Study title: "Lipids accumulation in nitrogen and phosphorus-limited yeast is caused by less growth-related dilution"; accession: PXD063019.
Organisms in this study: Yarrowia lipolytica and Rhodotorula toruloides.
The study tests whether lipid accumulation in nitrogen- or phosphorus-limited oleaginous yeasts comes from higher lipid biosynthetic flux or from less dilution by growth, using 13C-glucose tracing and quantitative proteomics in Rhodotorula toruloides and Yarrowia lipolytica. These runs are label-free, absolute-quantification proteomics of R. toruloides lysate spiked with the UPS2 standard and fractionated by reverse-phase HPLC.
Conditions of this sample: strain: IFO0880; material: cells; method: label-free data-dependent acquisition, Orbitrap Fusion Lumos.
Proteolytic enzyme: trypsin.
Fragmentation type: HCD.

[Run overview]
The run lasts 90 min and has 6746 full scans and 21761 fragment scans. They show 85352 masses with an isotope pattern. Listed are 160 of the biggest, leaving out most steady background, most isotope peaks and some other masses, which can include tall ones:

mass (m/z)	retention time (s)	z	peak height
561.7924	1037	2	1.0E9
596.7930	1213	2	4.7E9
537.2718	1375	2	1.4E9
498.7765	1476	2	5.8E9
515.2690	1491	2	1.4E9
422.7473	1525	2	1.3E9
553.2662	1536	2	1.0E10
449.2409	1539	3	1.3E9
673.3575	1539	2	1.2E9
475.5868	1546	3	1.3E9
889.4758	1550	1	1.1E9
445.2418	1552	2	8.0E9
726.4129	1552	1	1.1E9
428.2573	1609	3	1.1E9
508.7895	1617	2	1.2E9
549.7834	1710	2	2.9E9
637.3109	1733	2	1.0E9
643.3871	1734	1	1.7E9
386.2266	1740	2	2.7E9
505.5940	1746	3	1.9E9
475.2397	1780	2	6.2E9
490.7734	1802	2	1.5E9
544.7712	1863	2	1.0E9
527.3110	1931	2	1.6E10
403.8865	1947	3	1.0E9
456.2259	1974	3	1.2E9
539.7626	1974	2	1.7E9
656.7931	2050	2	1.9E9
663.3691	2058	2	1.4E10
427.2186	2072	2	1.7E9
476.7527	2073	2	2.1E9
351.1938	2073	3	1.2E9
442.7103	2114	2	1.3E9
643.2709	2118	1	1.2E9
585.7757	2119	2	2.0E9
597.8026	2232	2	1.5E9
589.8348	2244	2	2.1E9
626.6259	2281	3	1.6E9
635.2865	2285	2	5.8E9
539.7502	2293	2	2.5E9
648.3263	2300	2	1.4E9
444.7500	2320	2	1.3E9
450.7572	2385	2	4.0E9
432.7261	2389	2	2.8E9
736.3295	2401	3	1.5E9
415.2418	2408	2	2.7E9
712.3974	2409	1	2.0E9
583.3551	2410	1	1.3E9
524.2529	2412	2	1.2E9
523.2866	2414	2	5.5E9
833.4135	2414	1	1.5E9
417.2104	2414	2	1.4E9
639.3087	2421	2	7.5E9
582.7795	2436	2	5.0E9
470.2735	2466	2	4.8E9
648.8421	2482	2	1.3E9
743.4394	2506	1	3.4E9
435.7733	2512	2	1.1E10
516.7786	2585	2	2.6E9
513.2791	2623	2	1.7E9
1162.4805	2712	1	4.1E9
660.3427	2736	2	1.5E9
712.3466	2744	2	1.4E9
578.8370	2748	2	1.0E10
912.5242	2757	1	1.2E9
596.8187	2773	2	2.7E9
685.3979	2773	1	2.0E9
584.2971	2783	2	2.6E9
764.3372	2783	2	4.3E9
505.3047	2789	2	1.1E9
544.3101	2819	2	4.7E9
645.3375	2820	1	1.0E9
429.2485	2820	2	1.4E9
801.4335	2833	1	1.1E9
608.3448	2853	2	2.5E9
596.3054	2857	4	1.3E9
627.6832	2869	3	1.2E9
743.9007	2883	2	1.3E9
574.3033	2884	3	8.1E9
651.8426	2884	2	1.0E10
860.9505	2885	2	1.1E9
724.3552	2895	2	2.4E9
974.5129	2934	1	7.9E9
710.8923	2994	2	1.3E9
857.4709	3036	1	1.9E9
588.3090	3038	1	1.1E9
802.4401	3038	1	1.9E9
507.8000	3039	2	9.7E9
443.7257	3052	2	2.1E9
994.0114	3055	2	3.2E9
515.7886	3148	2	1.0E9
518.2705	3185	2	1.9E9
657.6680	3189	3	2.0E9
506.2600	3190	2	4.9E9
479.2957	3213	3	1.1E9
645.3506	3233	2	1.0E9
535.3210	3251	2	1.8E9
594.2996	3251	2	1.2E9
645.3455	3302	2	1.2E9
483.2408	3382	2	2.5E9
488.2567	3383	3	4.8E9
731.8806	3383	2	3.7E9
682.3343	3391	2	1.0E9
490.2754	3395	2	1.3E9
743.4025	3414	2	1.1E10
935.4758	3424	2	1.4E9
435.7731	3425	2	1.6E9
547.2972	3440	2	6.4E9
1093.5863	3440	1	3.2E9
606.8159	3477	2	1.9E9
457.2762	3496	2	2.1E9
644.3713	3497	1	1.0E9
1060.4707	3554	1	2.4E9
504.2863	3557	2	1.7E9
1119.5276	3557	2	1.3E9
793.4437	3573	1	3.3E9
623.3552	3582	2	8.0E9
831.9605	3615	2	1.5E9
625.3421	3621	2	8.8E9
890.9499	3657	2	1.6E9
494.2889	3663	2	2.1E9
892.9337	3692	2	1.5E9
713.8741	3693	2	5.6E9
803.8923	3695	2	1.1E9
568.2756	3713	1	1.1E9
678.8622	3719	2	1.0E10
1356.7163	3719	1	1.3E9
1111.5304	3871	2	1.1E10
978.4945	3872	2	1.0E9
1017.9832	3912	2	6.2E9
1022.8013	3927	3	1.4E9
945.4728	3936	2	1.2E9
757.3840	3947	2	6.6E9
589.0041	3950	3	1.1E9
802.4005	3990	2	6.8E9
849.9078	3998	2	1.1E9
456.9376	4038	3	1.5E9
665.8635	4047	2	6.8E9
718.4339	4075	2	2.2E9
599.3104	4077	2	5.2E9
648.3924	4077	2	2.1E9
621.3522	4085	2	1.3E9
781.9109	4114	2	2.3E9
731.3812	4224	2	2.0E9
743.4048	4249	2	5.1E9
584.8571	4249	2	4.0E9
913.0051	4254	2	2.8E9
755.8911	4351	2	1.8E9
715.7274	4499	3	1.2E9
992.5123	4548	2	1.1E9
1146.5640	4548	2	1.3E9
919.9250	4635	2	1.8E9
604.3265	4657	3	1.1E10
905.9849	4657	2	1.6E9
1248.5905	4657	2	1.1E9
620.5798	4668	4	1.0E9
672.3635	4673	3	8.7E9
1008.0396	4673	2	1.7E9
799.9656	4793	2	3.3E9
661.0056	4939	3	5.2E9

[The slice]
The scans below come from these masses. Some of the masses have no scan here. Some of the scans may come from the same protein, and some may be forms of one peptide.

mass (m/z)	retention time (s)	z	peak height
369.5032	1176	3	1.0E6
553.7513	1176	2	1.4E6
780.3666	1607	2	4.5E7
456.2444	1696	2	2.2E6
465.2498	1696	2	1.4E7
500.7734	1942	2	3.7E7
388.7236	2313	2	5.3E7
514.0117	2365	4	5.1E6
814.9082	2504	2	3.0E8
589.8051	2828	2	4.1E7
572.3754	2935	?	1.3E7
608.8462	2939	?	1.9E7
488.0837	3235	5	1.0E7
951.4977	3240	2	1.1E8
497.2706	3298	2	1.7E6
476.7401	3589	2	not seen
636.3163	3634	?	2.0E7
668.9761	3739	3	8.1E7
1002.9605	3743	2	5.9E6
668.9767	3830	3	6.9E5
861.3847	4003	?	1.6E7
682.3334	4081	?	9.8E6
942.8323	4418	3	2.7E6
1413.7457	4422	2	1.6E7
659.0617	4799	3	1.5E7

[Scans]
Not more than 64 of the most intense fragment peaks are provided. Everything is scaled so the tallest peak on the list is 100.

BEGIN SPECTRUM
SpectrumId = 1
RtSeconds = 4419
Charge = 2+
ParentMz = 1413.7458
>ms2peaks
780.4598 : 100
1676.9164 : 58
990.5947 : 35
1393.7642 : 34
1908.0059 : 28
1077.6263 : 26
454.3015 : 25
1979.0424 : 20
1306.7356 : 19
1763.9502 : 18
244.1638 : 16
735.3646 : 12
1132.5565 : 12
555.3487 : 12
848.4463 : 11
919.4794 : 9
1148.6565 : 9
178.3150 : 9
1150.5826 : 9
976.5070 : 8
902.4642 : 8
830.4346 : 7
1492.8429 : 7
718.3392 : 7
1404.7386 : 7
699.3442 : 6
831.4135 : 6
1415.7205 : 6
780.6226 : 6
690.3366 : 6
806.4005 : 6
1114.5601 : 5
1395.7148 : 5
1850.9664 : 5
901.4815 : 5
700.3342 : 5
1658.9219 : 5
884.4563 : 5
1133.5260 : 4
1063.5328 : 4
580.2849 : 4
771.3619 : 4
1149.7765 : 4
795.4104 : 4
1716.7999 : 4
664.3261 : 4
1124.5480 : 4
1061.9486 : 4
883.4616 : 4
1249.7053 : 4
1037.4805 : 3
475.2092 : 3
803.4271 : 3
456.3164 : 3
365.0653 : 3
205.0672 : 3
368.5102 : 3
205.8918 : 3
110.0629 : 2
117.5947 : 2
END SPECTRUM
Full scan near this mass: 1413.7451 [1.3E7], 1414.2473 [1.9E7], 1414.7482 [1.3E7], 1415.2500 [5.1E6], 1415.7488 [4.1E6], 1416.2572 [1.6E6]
Suggested sequence: FLSTTNALAGSSPSVSGTASPIPGATPLPK, 0.99
Explained peaks: 244.1638 -> y2, 454.3015 -> y4, 555.3487 -> y5, 780.4598 -> y8, 990.5947 -> y10, 1077.6263 -> y11, 1148.6565 -> y12, 1249.7053 -> y13, 1306.7356 -> y14, 1393.7642 -> y15, 1492.8429 -> y16, 1676.9164 -> y18, 1763.9502 -> y19, 1850.9664 -> y20, 1908.0059 -> y21, 1979.0424 -> y22, 664.3261 -> b6, 735.3646 -> b7, 848.4463 -> b8, 919.4794 -> b9, 976.5070 -> b10, 1063.5328 -> b11, 1150.5826 -> b12, 1658.9219 -> y18-H2O, 718.3392 -> b7-NH3, 830.4346 -> b8-H2O, 831.4135 -> b8-NH3, 901.4815 -> b9-H2O, 902.4642 -> b9-NH3, 1132.5565 -> b12-H2O, 1133.5260 -> b12-NH3, 1415.7205 -> b15-H2O, 1404.7386 -> p-H2O^2+

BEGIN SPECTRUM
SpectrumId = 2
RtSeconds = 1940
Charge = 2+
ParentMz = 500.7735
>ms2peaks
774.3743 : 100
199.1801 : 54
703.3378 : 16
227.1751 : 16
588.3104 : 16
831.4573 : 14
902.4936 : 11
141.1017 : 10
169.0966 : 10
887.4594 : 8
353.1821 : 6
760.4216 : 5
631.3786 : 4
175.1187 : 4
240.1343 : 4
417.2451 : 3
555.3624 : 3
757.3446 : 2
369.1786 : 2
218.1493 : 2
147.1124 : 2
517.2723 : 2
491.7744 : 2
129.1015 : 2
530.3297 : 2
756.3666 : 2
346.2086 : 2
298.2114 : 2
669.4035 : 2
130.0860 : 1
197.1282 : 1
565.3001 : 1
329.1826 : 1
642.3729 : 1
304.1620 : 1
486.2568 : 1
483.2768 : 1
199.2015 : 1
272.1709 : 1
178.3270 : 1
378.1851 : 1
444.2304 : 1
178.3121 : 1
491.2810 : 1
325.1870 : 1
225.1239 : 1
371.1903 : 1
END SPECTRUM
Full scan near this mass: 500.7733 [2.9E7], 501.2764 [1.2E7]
Suggested sequence: LIADANVER, 0.99
Explained peaks: 175.1187 -> y1, 304.1620 -> y2, 517.2723 -> y4, 588.3104 -> y5, 703.3378 -> y6, 774.3743 -> y7, 887.4594 -> y8, 444.2304 -> y8^2+, 227.1751 -> b2, 298.2114 -> b3, 756.3666 -> y7-H2O, 757.3446 -> y7-NH3, 199.1801 -> a2, 491.7744 -> p-H2O^2+, 371.1903 -> int IADA

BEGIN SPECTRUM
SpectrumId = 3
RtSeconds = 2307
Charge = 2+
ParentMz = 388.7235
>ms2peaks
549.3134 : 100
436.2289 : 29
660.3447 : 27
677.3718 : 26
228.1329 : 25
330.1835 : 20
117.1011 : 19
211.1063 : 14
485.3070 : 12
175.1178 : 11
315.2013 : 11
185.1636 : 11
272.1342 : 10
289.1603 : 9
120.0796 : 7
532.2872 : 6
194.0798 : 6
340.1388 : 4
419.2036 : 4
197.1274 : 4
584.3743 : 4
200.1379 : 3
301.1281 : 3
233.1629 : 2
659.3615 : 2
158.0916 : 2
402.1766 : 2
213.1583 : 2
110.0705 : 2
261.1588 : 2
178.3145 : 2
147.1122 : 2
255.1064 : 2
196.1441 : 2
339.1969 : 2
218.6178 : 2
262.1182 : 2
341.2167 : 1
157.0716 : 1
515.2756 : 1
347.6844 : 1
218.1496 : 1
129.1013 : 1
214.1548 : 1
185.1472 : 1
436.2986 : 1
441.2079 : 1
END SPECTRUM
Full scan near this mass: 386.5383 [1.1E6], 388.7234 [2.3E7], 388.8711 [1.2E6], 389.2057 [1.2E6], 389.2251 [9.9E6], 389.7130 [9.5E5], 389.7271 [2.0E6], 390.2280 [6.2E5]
Suggested sequence: not identified

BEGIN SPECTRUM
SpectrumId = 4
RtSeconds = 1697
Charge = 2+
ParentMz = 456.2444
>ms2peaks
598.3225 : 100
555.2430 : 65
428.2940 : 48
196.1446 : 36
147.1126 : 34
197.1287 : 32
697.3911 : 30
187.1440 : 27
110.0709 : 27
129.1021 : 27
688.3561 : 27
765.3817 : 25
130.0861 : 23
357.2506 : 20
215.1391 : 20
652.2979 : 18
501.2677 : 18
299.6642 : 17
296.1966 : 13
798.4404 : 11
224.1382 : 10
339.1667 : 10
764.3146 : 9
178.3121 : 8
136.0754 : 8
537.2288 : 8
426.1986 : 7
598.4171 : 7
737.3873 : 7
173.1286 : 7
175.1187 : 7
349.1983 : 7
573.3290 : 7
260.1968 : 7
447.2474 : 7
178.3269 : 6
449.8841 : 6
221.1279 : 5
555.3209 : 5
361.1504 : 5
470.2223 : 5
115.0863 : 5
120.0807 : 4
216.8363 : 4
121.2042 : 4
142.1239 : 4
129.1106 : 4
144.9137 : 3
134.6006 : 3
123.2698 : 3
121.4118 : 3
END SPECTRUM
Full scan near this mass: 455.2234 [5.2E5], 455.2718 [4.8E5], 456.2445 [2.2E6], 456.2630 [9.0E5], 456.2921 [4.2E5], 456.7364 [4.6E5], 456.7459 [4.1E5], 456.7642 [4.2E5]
Suggested sequence: unknown

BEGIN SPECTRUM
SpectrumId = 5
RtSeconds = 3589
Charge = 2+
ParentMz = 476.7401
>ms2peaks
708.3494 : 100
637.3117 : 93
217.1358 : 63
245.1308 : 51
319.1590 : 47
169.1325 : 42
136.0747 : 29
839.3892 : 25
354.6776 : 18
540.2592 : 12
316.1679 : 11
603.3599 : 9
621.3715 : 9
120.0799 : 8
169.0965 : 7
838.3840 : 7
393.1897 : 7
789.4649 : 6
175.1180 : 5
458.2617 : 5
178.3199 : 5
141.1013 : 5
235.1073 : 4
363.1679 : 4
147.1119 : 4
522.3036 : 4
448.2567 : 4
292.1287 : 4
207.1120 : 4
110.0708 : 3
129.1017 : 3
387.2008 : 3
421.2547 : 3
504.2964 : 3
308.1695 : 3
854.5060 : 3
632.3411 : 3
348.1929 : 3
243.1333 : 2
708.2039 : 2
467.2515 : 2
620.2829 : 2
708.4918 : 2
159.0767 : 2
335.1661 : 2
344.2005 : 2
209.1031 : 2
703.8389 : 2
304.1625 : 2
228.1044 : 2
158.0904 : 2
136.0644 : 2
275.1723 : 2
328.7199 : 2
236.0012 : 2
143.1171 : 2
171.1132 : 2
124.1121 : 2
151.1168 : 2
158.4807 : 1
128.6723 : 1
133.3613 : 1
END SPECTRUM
Suggested sequence: LMAPFSMR, 0.99
Explained peaks: 175.1180 -> y1, 393.1897 -> y3, 540.2592 -> y4, 637.3117 -> y5, 319.1590 -> y5^2+, 708.3494 -> y6, 354.6776 -> y6^2+, 839.3892 -> y7, 245.1308 -> b2, 316.1679 -> b3, 158.0904 -> y1-NH3, 620.2829 -> y5-NH3, 217.1358 -> a2, 141.1013 -> int AP-CO, 169.0965 -> int AP, 207.1120 -> int FS-CO, 235.1073 -> int FS, 120.0799 -> F immonium

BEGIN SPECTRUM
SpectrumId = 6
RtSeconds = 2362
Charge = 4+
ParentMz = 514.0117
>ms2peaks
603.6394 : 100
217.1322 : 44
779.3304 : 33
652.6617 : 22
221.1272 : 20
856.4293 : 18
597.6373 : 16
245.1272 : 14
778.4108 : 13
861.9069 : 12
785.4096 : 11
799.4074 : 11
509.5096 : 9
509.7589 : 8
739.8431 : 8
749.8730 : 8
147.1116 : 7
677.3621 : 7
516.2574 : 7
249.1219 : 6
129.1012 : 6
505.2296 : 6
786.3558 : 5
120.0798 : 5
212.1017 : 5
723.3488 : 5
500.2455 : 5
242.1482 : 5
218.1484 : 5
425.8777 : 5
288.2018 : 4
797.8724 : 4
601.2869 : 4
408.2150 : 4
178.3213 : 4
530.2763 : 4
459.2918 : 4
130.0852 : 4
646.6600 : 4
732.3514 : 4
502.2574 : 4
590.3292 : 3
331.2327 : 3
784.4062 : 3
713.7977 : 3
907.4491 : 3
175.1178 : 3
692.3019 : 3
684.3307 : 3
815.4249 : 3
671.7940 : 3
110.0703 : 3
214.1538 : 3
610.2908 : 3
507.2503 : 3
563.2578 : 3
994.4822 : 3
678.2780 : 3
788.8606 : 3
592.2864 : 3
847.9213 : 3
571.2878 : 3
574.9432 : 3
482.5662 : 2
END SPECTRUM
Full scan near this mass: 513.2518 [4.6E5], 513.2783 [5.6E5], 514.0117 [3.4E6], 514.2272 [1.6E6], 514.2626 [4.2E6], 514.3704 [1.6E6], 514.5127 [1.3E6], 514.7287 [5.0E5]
Suggested sequence: PFPNVNRPHSETSMQLAK, 0.99
Explained peaks: 147.1116 -> y1, 218.1484 -> y2, 331.2327 -> y3, 459.2918 -> y4, 590.3292 -> y5, 677.3621 -> y6, 778.4108 -> y7, 907.4491 -> y8, 994.4822 -> y9, 749.8730 -> y13^2+, 500.2455 -> y13^3+, 799.4074 -> y14^2+, 856.4293 -> y15^2+, 571.2878 -> y15^3+, 603.6394 -> y16^3+, 652.6617 -> y17^3+, 245.1272 -> b2, 530.2763 -> b9^2+, 425.8777 -> b11^3+, 732.3514 -> b13^2+, 797.8724 -> b14^2+, 861.9069 -> b15^2+, 574.9432 -> b15^3+, 129.1012 -> y1-H2O, 130.0852 -> y1-NH3, 684.3307 -> y12-NH3^2+, 847.9213 -> y15-NH3^2+, 723.3488 -> b13-H2O^2+, 788.8606 -> b14-H2O^2+, 217.1322 -> a2, 509.5096 -> p-H2O^4+, 509.7589 -> p-NH3^4+, 212.1017 -> int PN, 214.1538 -> int QL-CO, 242.1482 -> int QL, 110.0703 -> H immonium, 120.0798 -> F immonium

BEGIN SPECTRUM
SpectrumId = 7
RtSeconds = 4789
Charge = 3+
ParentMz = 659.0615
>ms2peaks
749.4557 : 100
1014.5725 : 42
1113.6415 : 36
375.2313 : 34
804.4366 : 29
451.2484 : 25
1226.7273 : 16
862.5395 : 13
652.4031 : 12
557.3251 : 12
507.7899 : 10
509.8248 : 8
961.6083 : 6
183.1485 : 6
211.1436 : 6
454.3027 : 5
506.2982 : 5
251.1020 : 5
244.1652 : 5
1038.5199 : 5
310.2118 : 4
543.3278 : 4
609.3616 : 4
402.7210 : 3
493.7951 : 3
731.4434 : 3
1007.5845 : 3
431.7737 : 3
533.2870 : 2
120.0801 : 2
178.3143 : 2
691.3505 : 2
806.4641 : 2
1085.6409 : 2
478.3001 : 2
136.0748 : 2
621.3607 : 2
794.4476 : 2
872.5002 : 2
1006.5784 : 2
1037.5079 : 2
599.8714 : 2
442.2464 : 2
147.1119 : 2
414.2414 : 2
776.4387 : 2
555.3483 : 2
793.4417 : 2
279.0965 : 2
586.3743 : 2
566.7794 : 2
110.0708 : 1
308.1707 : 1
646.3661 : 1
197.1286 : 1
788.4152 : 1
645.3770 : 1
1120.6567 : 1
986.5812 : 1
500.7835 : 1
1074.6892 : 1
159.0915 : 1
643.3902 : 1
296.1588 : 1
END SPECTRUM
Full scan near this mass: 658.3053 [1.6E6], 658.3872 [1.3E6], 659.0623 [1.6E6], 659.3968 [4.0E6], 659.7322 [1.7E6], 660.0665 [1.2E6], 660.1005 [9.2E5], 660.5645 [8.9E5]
Suggested sequence: GLHPQTGLPLVLPPTPLPK, 0.99
Explained peaks: 147.1119 -> y1, 244.1652 -> y2, 454.3027 -> y4, 555.3483 -> y5, 652.4031 -> y6, 749.4557 -> y7, 375.2313 -> y7^2+, 862.5395 -> y8, 431.7737 -> y8^2+, 961.6083 -> y9, 1074.6892 -> y10, 586.3743 -> y11^2+, 308.1707 -> b3, 533.2870 -> b5, 691.3505 -> b7, 804.4366 -> b8, 402.7210 -> b8^2+, 451.2484 -> b9^2+, 1014.5725 -> b10, 507.7899 -> b10^2+, 1113.6415 -> b11, 557.3251 -> b11^2+, 1226.7273 -> b12, 731.4434 -> y7-H2O, 442.2464 -> b9-H2O^2+, 776.4387 -> a8, 986.5812 -> a10, 1085.6409 -> a11, 183.1485 -> int LP-CO, 211.1436 -> int LP, 296.1588 -> int PPT, 310.2118 -> int PLV, 506.2982 -> int PPTPL, 110.0708 -> H immonium

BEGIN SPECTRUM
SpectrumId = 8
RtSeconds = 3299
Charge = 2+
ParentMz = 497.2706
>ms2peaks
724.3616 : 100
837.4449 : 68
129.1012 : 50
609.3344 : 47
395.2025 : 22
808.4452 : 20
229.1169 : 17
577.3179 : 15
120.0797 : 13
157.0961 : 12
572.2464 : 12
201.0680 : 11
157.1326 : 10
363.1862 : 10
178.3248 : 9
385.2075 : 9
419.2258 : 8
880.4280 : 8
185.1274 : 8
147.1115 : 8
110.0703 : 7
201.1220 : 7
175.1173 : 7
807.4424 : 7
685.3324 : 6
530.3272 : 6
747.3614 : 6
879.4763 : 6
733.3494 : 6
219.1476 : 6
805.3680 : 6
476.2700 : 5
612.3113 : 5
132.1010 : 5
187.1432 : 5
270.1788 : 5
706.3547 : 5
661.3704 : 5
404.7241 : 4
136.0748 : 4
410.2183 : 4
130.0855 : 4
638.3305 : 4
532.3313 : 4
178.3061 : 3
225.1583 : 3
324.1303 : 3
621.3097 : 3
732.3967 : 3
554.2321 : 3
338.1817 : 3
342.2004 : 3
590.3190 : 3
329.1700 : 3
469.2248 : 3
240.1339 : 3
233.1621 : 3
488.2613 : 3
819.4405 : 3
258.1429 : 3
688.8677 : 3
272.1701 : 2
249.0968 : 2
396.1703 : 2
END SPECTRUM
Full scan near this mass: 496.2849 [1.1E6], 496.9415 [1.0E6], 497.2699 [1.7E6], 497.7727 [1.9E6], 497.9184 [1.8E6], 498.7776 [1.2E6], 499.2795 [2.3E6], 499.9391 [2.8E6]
Suggested sequence: GVIDLTGYR, 0.99
Explained peaks: 175.1173 -> y1, 338.1817 -> y2, 395.2025 -> y3, 609.3344 -> y5, 724.3616 -> y6, 837.4449 -> y7, 419.2258 -> y7^2+, 157.0961 -> b2, 270.1788 -> b3, 385.2075 -> b4, 706.3547 -> y6-H2O, 410.2183 -> y7-H2O^2+, 129.1012 -> a2, 488.2613 -> p-H2O^2+, 201.1220 -> int ID-CO, 229.1169 -> int ID, 342.2004 -> int IDL, 136.0748 -> Y immonium

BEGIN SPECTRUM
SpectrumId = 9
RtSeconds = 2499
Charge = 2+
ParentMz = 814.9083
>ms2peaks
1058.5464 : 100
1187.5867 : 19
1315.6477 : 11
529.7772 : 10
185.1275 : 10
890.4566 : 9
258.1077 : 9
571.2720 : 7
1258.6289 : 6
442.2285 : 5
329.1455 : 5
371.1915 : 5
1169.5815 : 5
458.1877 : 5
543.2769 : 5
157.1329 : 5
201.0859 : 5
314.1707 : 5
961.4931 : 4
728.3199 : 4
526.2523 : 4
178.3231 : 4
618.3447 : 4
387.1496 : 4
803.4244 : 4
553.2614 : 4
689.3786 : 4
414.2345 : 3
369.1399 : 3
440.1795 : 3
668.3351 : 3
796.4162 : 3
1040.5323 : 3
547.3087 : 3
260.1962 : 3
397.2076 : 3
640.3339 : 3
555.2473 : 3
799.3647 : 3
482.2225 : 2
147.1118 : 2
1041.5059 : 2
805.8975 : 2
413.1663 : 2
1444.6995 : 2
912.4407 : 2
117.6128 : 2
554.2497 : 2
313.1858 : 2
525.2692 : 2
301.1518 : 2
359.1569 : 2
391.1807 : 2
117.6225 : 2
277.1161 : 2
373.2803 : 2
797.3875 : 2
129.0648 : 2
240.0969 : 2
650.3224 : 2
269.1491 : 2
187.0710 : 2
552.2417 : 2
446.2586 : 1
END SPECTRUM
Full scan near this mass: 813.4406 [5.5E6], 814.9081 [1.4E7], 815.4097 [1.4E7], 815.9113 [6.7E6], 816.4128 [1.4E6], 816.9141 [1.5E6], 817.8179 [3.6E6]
Suggested sequence: LAEGAEPASNAATDALK, 0.99
Explained peaks: 147.1118 -> y1, 260.1962 -> y2, 446.2586 -> y4, 547.3087 -> y5, 618.3447 -> y6, 689.3786 -> y7, 803.4244 -> y8, 890.4566 -> y9, 961.4931 -> y10, 1058.5464 -> y11, 529.7772 -> y11^2+, 1187.5867 -> y12, 1258.6289 -> y13, 1315.6477 -> y14, 1444.6995 -> y15, 185.1275 -> b2, 314.1707 -> b3, 371.1915 -> b4, 442.2285 -> b5, 571.2720 -> b6, 1040.5323 -> y11-H2O, 1169.5815 -> y12-H2O, 553.2614 -> b6-H2O, 157.1329 -> a2, 414.2345 -> a5, 543.2769 -> a6, 805.8975 -> p-H2O^2+, 129.0648 -> int GA, 187.0710 -> int EG, 201.0859 -> int AE, 240.0969 -> int AEG-H2O, 258.1077 -> int AEG, 329.1455 -> int AEGA, 359.1569 -> int AATD, 387.1496 -> int EGAE

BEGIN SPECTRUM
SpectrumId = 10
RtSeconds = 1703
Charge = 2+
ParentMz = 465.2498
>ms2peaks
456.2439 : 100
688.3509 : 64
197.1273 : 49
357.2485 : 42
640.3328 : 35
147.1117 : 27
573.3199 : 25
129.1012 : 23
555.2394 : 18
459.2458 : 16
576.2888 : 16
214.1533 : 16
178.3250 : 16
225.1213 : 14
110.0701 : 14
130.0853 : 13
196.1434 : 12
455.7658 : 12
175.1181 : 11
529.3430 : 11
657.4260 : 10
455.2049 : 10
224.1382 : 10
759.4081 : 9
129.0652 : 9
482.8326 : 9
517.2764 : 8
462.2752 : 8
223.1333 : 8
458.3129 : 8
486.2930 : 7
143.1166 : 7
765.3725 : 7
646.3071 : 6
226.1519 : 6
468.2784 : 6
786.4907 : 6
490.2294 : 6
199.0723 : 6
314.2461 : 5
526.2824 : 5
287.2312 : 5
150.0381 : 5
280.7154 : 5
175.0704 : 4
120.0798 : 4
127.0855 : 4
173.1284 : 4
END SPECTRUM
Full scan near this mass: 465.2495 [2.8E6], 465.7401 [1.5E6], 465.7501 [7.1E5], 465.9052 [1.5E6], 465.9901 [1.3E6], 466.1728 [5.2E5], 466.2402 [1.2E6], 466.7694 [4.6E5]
Suggested sequence: QIDSEPLK, 0.95
Explained peaks: 147.1117 -> y1, 357.2485 -> y3, 486.2930 -> y4, 573.3199 -> y5, 688.3509 -> y6, 129.1012 -> y1-H2O, 130.0853 -> y1-NH3, 468.2784 -> y4-H2O, 224.1382 -> b2-H2O, 225.1213 -> b2-NH3, 555.2394 -> b5-H2O, 765.3725 -> b7-H2O, 214.1533 -> a2, 456.2439 -> p-H2O^2+

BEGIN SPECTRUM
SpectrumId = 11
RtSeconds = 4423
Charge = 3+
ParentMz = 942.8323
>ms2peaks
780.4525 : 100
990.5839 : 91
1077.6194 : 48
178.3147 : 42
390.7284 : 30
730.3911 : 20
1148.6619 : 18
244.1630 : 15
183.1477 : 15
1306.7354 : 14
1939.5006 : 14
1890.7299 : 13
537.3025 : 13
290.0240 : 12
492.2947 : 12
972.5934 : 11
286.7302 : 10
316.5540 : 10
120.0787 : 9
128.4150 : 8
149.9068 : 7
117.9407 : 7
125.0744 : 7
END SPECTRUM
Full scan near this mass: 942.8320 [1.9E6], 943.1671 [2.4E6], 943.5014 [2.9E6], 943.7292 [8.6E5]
The same neutral mass as scan 1, at another charge and at about the same time. Recurring here: that scan's y2, y8, y10, y11, y12 and y14.
Suggested sequence: FLSTTNALAGSSPSVSGTASPIPGATPLPK, 0.60
Explained peaks: 244.1630 -> y2, 780.4525 -> y8, 390.7284 -> y8^2+, 990.5839 -> y10, 1077.6194 -> y11, 1148.6619 -> y12, 1306.7354 -> y14, 972.5934 -> y10-H2O, 120.0787 -> F immonium

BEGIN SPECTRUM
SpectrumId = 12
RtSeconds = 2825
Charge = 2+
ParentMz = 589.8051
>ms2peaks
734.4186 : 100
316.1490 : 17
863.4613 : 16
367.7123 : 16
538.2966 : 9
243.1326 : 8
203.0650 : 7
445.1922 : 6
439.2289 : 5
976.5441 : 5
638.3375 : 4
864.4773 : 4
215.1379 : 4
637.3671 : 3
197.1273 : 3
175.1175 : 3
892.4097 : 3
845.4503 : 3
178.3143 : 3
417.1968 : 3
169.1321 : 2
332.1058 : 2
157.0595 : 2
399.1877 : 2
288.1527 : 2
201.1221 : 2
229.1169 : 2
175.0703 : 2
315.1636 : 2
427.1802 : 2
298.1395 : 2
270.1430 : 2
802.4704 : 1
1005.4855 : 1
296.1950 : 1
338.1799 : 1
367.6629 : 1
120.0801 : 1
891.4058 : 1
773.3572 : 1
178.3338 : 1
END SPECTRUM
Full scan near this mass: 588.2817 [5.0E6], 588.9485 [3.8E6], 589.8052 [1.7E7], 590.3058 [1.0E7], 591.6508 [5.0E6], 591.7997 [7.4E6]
Suggested sequence: SDLEPVVTYR, 0.99
Explained peaks: 175.1175 -> y1, 338.1799 -> y2, 439.2289 -> y3, 538.2966 -> y4, 637.3671 -> y5, 734.4186 -> y6, 367.7123 -> y6^2+, 863.4613 -> y7, 976.5441 -> y8, 203.0650 -> b2, 316.1490 -> b3, 445.1922 -> b4, 845.4503 -> y7-H2O, 298.1395 -> b3-H2O, 427.1802 -> b4-H2O, 175.0703 -> a2, 288.1527 -> a3, 417.1968 -> a4, 169.1321 -> int PV-CO, 197.1273 -> int PV, 201.1221 -> int VT, 215.1379 -> int LE-CO, 229.1169 -> int DL, 243.1326 -> int LE, 296.1950 -> int PVV

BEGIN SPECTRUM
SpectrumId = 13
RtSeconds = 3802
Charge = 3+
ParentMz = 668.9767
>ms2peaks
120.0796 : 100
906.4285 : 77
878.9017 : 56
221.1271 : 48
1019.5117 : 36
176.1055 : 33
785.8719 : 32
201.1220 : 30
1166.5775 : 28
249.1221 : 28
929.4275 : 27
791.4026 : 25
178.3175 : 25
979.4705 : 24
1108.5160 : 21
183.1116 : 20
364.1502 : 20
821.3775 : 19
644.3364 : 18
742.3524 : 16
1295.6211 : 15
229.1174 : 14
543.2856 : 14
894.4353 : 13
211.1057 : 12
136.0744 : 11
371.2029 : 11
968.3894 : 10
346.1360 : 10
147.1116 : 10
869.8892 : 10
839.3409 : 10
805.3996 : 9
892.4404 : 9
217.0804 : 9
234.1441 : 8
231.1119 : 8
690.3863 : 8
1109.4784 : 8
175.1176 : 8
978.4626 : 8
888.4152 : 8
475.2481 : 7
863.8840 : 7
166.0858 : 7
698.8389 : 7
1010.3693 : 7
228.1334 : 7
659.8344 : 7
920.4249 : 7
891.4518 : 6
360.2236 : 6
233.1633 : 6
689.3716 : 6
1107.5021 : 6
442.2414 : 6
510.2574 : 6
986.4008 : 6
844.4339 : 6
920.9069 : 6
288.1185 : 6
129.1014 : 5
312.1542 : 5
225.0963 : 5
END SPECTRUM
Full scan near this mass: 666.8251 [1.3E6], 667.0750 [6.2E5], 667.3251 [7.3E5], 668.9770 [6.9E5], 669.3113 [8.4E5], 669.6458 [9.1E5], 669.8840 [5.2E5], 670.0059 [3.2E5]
Suggested sequence: FTDASSTEFIDFTTAHSK, 0.99
Explained peaks: 147.1116 -> y1, 234.1441 -> y2, 371.2029 -> y3, 442.2414 -> y4, 543.2856 -> y5, 644.3364 -> y6, 791.4026 -> y7, 906.4285 -> y8, 1019.5117 -> y9, 510.2574 -> y9^2+, 1166.5775 -> y10, 1295.6211 -> y11, 698.8389 -> y12^2+, 742.3524 -> y13^2+, 785.8719 -> y14^2+, 821.3775 -> y15^2+, 878.9017 -> y16^2+, 929.4275 -> y17^2+, 249.1221 -> b2, 364.1502 -> b3, 839.3409 -> b8, 986.4008 -> b9, 129.1014 -> y1-H2O, 888.4152 -> y8-H2O, 869.8892 -> y16-H2O^2+, 920.4249 -> y17-H2O^2+, 231.1119 -> b2-H2O, 346.1360 -> b3-H2O, 968.3894 -> b9-H2O, 920.9069 -> b17-H2O^2+, 221.1271 -> a2, 201.1220 -> int ID-CO, 217.0804 -> int TD, 225.0963 -> int HS, 229.1174 -> int ID, 288.1185 -> int TDA, 120.0796 -> F immonium

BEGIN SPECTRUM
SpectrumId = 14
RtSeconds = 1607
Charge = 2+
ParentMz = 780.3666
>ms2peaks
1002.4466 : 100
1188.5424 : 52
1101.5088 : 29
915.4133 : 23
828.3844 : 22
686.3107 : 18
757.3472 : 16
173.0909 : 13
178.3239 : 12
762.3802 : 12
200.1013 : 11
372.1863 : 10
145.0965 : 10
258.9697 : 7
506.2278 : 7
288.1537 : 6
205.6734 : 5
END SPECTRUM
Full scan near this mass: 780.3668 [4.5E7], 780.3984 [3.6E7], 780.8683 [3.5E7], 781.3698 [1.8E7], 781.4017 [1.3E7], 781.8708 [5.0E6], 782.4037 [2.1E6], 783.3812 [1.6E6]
Suggested sequence: TAAQSVSSAASSSSYR, 0.99
Explained peaks: 686.3107 -> y6, 757.3472 -> y7, 828.3844 -> y8, 915.4133 -> y9, 1002.4466 -> y10, 1101.5088 -> y11, 1188.5424 -> y12, 173.0909 -> b2, 372.1863 -> b4, 145.0965 -> a2, 200.1013 -> int AQ

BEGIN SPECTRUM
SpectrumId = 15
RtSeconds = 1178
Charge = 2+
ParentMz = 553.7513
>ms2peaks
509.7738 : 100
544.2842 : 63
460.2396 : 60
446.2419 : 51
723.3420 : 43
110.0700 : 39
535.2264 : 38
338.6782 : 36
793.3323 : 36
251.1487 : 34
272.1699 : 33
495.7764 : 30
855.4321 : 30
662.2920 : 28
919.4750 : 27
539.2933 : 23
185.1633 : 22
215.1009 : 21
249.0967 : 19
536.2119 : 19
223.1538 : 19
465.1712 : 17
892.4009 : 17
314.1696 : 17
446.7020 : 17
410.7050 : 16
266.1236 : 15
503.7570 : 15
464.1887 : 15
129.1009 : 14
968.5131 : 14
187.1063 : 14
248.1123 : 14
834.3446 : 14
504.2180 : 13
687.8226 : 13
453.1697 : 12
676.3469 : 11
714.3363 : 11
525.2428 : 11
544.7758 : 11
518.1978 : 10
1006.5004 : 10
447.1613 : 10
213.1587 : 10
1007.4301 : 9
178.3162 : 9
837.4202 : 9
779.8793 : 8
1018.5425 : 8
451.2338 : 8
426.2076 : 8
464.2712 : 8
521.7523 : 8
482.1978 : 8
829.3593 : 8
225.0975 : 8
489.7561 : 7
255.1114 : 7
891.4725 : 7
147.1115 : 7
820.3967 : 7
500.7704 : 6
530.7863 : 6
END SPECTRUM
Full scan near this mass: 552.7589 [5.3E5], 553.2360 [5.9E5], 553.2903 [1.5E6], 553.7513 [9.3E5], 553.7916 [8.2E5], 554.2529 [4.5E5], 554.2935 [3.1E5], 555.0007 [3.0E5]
Suggested sequence: VDVMSM(+15.99)SGHK, 0.98
Explained peaks: 147.1115 -> y1, 662.2920 -> y6, 793.3323 -> y7, 892.4009 -> y8, 446.7020 -> y8^2+, 1007.4301 -> y9, 504.2180 -> y9^2+, 215.1009 -> b2, 314.1696 -> b3, 129.1009 -> y1-H2O, 187.1063 -> a2, 521.7523 -> p-CH4SO^2+, 110.0700 -> H immonium

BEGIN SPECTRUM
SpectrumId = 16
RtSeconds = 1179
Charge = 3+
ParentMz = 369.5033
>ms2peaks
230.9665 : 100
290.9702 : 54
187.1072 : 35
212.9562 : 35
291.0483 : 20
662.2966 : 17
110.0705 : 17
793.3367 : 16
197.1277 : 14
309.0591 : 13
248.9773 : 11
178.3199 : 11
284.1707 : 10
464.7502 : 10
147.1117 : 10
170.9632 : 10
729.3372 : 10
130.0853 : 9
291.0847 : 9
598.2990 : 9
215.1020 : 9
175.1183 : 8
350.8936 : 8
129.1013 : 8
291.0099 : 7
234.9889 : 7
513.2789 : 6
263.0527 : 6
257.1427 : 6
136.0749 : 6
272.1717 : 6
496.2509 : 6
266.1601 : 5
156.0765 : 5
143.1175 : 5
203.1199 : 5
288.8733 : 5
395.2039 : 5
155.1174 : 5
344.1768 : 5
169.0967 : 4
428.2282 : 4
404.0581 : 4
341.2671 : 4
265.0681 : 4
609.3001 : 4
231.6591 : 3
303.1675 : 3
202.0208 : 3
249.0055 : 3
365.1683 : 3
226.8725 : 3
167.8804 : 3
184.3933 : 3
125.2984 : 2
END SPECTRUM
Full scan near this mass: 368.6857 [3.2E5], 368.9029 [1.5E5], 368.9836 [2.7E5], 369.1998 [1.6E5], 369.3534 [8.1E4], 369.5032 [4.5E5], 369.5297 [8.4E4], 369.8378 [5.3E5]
Same neutral mass as scan 15, in a different charge state and at about the same time. The peaks in common include scan 15's b2, y1, y6 and y7.
Suggested sequence: VDVMSM(+15.99)SGHK, 0.99
Explained peaks: 147.1117 -> y1, 284.1707 -> y2, 428.2282 -> y4, 662.2966 -> y6, 793.3367 -> y7, 215.1020 -> b2, 129.1013 -> y1-H2O, 130.0853 -> y1-NH3, 266.1601 -> y2-H2O, 598.2990 -> y6-CH4SO, 729.3372 -> y7-CH4SO, 187.1072 -> a2, 110.0705 -> H immonium

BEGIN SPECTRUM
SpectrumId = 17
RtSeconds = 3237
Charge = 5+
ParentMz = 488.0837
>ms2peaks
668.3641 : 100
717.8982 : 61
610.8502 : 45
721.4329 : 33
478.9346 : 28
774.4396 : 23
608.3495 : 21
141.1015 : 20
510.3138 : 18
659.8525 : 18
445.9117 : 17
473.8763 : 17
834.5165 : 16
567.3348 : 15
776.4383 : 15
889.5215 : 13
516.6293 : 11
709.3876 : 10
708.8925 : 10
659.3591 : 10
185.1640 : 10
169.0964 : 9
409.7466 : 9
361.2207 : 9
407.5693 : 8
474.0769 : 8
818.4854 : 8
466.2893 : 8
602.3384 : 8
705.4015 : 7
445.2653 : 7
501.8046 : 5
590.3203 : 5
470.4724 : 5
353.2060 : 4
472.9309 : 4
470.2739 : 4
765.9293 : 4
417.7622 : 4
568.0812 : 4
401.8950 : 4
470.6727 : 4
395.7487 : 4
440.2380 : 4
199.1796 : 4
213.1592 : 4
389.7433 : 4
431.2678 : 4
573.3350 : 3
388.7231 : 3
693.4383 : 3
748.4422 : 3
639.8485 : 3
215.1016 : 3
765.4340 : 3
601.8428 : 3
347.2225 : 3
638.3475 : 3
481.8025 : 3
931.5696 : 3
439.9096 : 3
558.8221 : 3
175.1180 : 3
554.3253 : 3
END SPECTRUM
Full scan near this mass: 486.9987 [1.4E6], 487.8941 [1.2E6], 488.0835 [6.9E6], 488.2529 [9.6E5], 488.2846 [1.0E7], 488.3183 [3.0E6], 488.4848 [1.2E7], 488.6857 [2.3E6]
Suggested sequence: APPRVPSALLVDSNGAIPRPRPR, 0.98
Explained peaks: 175.1180 -> y1, 389.7433 -> y6^2+, 481.8025 -> y8^2+, 510.3138 -> y9^2+, 567.3348 -> y10^2+, 610.8502 -> y11^2+, 407.5693 -> y11^3+, 668.3641 -> y12^2+, 445.9117 -> y12^3+, 717.8982 -> y13^2+, 478.9346 -> y13^3+, 774.4396 -> y14^2+, 516.6293 -> y14^3+, 554.3253 -> y15^3+, 473.8763 -> y22^5+, 169.0964 -> b2, 705.4015 -> b7, 353.2060 -> b7^2+, 776.4383 -> b8, 388.7231 -> b8^2+, 889.5215 -> b9, 445.2653 -> b9^2+, 501.8046 -> b10^2+, 709.3876 -> b14^2+, 558.8221 -> y10-NH3^2+, 601.8428 -> y11-H2O^2+, 602.3384 -> y11-NH3^2+, 659.3591 -> y12-H2O^2+, 659.8525 -> y12-NH3^2+, 708.8925 -> y13-H2O^2+, 765.4340 -> y14-H2O^2+, 765.9293 -> y14-NH3^2+, 141.1015 -> a2, 748.4422 -> a8, 185.1640 -> int LV-CO, 213.1592 -> int LV, 215.1016 -> int VD, 608.3495 -> int PRVPSA, 474.0769 -> y22^5+ isotope

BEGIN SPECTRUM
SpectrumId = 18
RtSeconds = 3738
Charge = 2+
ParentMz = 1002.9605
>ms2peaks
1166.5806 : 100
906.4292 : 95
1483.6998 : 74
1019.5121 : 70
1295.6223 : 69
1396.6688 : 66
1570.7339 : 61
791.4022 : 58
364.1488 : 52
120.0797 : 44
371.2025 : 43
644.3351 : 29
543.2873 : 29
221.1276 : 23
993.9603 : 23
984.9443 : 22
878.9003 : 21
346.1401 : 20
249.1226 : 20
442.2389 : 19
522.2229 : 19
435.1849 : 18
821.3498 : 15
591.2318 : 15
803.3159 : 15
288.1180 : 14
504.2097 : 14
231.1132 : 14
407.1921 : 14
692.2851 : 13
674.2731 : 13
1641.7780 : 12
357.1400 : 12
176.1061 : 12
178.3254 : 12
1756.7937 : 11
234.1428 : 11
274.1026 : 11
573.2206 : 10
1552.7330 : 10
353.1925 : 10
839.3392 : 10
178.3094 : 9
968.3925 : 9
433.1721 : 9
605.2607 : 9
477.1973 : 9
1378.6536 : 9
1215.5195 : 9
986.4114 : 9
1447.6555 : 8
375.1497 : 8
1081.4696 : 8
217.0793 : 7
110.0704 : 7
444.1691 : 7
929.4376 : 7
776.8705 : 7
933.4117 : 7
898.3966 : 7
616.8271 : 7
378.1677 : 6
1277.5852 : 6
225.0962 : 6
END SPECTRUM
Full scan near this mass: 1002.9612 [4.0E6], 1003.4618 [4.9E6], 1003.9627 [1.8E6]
The same neutral mass as scan 13, in a different charge state. The peaks in common include scan 13's y5, y6, y7, y8, y9, y10, y11 and y16^2+.
Suggested sequence: FTDASSTEFIDFTTAHSK, 0.99
Explained peaks: 234.1428 -> y2, 371.2025 -> y3, 442.2389 -> y4, 543.2873 -> y5, 644.3351 -> y6, 791.4022 -> y7, 906.4292 -> y8, 1019.5121 -> y9, 1166.5806 -> y10, 1295.6223 -> y11, 1396.6688 -> y12, 1483.6998 -> y13, 1570.7339 -> y14, 1641.7780 -> y15, 1756.7937 -> y16, 878.9003 -> y16^2+, 249.1226 -> b2, 364.1488 -> b3, 435.1849 -> b4, 522.2229 -> b5, 839.3392 -> b8, 986.4114 -> b9, 353.1925 -> y3-H2O, 1378.6536 -> y12-H2O, 1552.7330 -> y14-H2O, 776.8705 -> y14-H2O^2+, 231.1132 -> b2-H2O, 346.1401 -> b3-H2O, 504.2097 -> b5-H2O, 692.2851 -> b7-H2O, 968.3925 -> b9-H2O, 221.1276 -> a2, 407.1921 -> a4, 993.9603 -> p-H2O^2+, 217.0793 -> int TD, 225.0962 -> int HS, 274.1026 -> int DAS, 288.1180 -> int TDA, 375.1497 -> int TDAS, 378.1677 -> int TEF, 110.0704 -> H immonium, 120.0797 -> F immonium

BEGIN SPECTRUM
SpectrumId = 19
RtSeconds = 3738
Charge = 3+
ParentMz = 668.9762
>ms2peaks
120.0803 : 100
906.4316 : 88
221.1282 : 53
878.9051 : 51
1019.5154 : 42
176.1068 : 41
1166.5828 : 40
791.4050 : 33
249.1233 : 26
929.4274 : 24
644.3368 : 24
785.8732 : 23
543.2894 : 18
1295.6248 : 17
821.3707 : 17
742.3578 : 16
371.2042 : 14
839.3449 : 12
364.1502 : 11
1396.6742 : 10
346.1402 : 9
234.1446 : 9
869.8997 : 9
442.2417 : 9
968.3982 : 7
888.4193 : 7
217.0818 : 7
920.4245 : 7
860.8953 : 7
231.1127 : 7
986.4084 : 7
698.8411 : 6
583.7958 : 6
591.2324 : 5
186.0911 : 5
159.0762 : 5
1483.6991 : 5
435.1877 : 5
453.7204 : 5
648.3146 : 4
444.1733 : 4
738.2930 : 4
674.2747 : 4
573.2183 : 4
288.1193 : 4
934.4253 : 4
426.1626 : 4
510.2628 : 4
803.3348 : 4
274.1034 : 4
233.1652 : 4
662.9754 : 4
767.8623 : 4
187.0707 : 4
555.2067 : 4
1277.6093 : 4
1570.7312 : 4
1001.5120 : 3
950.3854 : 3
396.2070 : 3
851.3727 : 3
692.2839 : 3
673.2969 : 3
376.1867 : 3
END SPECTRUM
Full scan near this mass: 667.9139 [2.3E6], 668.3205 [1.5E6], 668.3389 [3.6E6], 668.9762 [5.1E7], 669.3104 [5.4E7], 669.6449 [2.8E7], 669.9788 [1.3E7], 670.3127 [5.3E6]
The same neutral mass as scan 18, in a different charge state and at about the same time. The peaks in common include scan 18's y8, y9, y10, y11, y12, y13, y14 and y16^2+.
Suggested sequence: FTDASSTEFIDFTTAHSK, 0.99
Explained peaks: 234.1446 -> y2, 371.2042 -> y3, 442.2417 -> y4, 543.2894 -> y5, 644.3368 -> y6, 791.4050 -> y7, 396.2070 -> y7^2+, 906.4316 -> y8, 453.7204 -> y8^2+, 1019.5154 -> y9, 510.2628 -> y9^2+, 1166.5828 -> y10, 583.7958 -> y10^2+, 1295.6248 -> y11, 648.3146 -> y11^2+, 1396.6742 -> y12, 698.8411 -> y12^2+, 1483.6991 -> y13, 742.3578 -> y13^2+, 1570.7312 -> y14, 785.8732 -> y14^2+, 878.9051 -> y16^2+, 929.4274 -> y17^2+, 249.1233 -> b2, 364.1502 -> b3, 435.1877 -> b4, 839.3449 -> b8, 986.4084 -> b9, 888.4193 -> y8-H2O, 1001.5120 -> y9-H2O, 1277.6093 -> y11-H2O, 869.8997 -> y16-H2O^2+, 920.4245 -> y17-H2O^2+, 231.1127 -> b2-H2O, 346.1402 -> b3-H2O, 692.2839 -> b7-H2O, 968.3982 -> b9-H2O, 221.1282 -> a2, 662.9754 -> p-H2O^3+, 159.0762 -> int AS, 187.0707 -> int DA, 217.0818 -> int TD, 274.1034 -> int DAS, 288.1193 -> int TDA, 376.1867 -> int FID, 120.0803 -> F immonium

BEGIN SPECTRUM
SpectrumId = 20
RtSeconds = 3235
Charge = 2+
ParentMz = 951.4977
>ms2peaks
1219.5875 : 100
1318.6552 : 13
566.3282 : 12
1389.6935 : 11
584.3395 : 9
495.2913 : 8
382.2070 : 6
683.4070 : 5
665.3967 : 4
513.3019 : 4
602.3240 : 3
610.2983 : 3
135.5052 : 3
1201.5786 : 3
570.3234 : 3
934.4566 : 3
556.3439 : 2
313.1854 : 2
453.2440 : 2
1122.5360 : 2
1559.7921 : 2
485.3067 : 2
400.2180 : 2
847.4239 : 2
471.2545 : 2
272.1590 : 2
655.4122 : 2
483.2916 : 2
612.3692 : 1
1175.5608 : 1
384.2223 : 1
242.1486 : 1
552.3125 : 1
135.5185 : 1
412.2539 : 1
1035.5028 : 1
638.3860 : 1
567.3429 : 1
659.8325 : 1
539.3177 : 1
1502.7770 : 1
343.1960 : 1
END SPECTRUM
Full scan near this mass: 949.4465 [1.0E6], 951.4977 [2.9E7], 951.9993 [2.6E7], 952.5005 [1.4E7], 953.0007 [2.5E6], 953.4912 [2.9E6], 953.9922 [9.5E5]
Suggested sequence: SLAAGLAVPSTSGSTPAATSR, 0.99
Explained peaks: 602.3240 -> y6, 847.4239 -> y9, 934.4566 -> y10, 1035.5028 -> y11, 1122.5360 -> y12, 1219.5875 -> y13, 610.2983 -> y13^2+, 1318.6552 -> y14, 659.8325 -> y14^2+, 1389.6935 -> y15, 1502.7770 -> y16, 1559.7921 -> y17, 272.1590 -> b3, 343.1960 -> b4, 400.2180 -> b5, 513.3019 -> b6, 584.3395 -> b7, 683.4070 -> b8, 1201.5786 -> y13-H2O, 382.2070 -> b5-H2O, 495.2913 -> b6-H2O, 566.3282 -> b7-H2O, 665.3967 -> b8-H2O, 485.3067 -> a6, 556.3439 -> a7, 655.4122 -> a8, 242.1486 -> int AGL, 313.1854 -> int LAAG

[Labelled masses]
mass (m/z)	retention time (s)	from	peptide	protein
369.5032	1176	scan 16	VDVMSM(+15.99)SGHK	cysteine desulfurase (A0A0K3CHA4)
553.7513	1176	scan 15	VDVMSM(+15.99)SGHK	cysteine desulfurase (A0A0K3CHA4)
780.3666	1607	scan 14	TAAQSVSSAASSSSYR	BY PROTMAP: gi|472588676|gb|EMS26148.1| tubulin/FtsZ, GTPase domain containing protein [Rhodosporidium toruloides NP11] gi|647396465|emb|CDR38694.1| RHTO0S03e12266g1_1 [Rhodosporidium toruloides] (A0A0K3CQQ7)
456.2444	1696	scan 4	not assigned	-
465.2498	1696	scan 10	QIDSEPLK	HECT-type E3 ubiquitin transferase (A0A0K3CEP6)
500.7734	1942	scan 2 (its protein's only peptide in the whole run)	LIADANVER	RHTO0S01e15456g1_1 (A0A061AF04) (rests on one peptide)
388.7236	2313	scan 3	not assigned	-
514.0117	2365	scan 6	PFPNVNRPHSETSMQLAK	HECT-type E3 ubiquitin transferase (A0A0K3CEP6)
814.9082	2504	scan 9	LAEGAEPASNAATDALK	HECT-type E3 ubiquitin transferase (A0A0K3CEP6)
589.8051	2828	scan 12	SDLEPVVTYR	WD40-repeat-containing domain protein (A0A2T0ACB2)
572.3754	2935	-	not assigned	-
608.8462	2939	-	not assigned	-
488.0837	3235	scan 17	APPRVPSALLVDSNGAIPRPRPR	Putative phospholipid binding protein (A0A0K3CNE2)
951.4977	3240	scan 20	SLAAGLAVPSTSGSTPAATSR	HECT-type E3 ubiquitin transferase (A0A0K3CEP6)
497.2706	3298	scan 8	GVIDLTGYR	Putative phospholipid binding protein (A0A0K3CNE2)
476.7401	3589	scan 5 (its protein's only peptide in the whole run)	LMAPFSMR	Splicing factor YJU2 (A0A0K3CB15) (rests on one peptide)
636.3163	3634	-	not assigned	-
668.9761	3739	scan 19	FTDASSTEFIDFTTAHSK	HECT-type E3 ubiquitin transferase (A0A0K3CEP6)
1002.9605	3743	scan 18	FTDASSTEFIDFTTAHSK	HECT-type E3 ubiquitin transferase (A0A0K3CEP6)
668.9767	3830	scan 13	FTDASSTEFIDFTTAHSK	HECT-type E3 ubiquitin transferase (A0A0K3CEP6)
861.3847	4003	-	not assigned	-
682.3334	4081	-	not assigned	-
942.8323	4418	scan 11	FLSTTNALAGSSPSVSGTASPIPGATPLPK (uncertain)	WD40-repeat-containing domain protein (A0A2T0ACB2), if the peptide is right
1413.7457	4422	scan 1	FLSTTNALAGSSPSVSGTASPIPGATPLPK	WD40-repeat-containing domain protein (A0A2T0ACB2)
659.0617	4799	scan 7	GLHPQTGLPLVLPPTPLPK	BY PROTMAP: gi|472588676|gb|EMS26148.1| tubulin/FtsZ, GTPase domain containing protein [Rhodosporidium toruloides NP11] gi|647396465|emb|CDR38694.1| RHTO0S03e12266g1_1 [Rhodosporidium toruloides] (A0A0K3CQQ7)

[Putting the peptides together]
- Scans 1 and 12: 2 peptides of WD40-repeat-containing domain protein (AAT19DRAFT_13671, A0A2T0ACB2). These scans cover residues 125-154 and 781-790 of its 1088 residues. Scan 11 may belong here too.
- Scans 6, 9, 10, 13, 18, 19 and 20: 5 peptides of HECT-type E3 ubiquitin transferase (FGENESH: predicted gene_6.181, A0A0K3CEP6). These scans cover residues 1812-1819, 1879-1895, 2066-2083, 2695-2715 and 3391-3408 of its 3819 residues.
- Scans 7 and 14: 2 peptides of BY PROTMAP: gi|472588676|gb|EMS26148.1| tubulin/FtsZ, GTPase domain containing protein [Rhodosporidium toruloides NP11] gi|647396465|emb|CDR38694.1| RHTO0S03e12266g1_1 [Rhodosporidium toruloides] (FGENESH: predicted gene_17.37, A0A0K3CQQ7). These scans cover residues 59-74 and 404-422 of its 545 residues.
- Scans 8 and 17: 2 peptides of Putative phospholipid binding protein (FGENESH: predicted gene_8.412, A0A0K3CNE2). These scans cover residues 885-907 and 1032-1040 of its 1354 residues.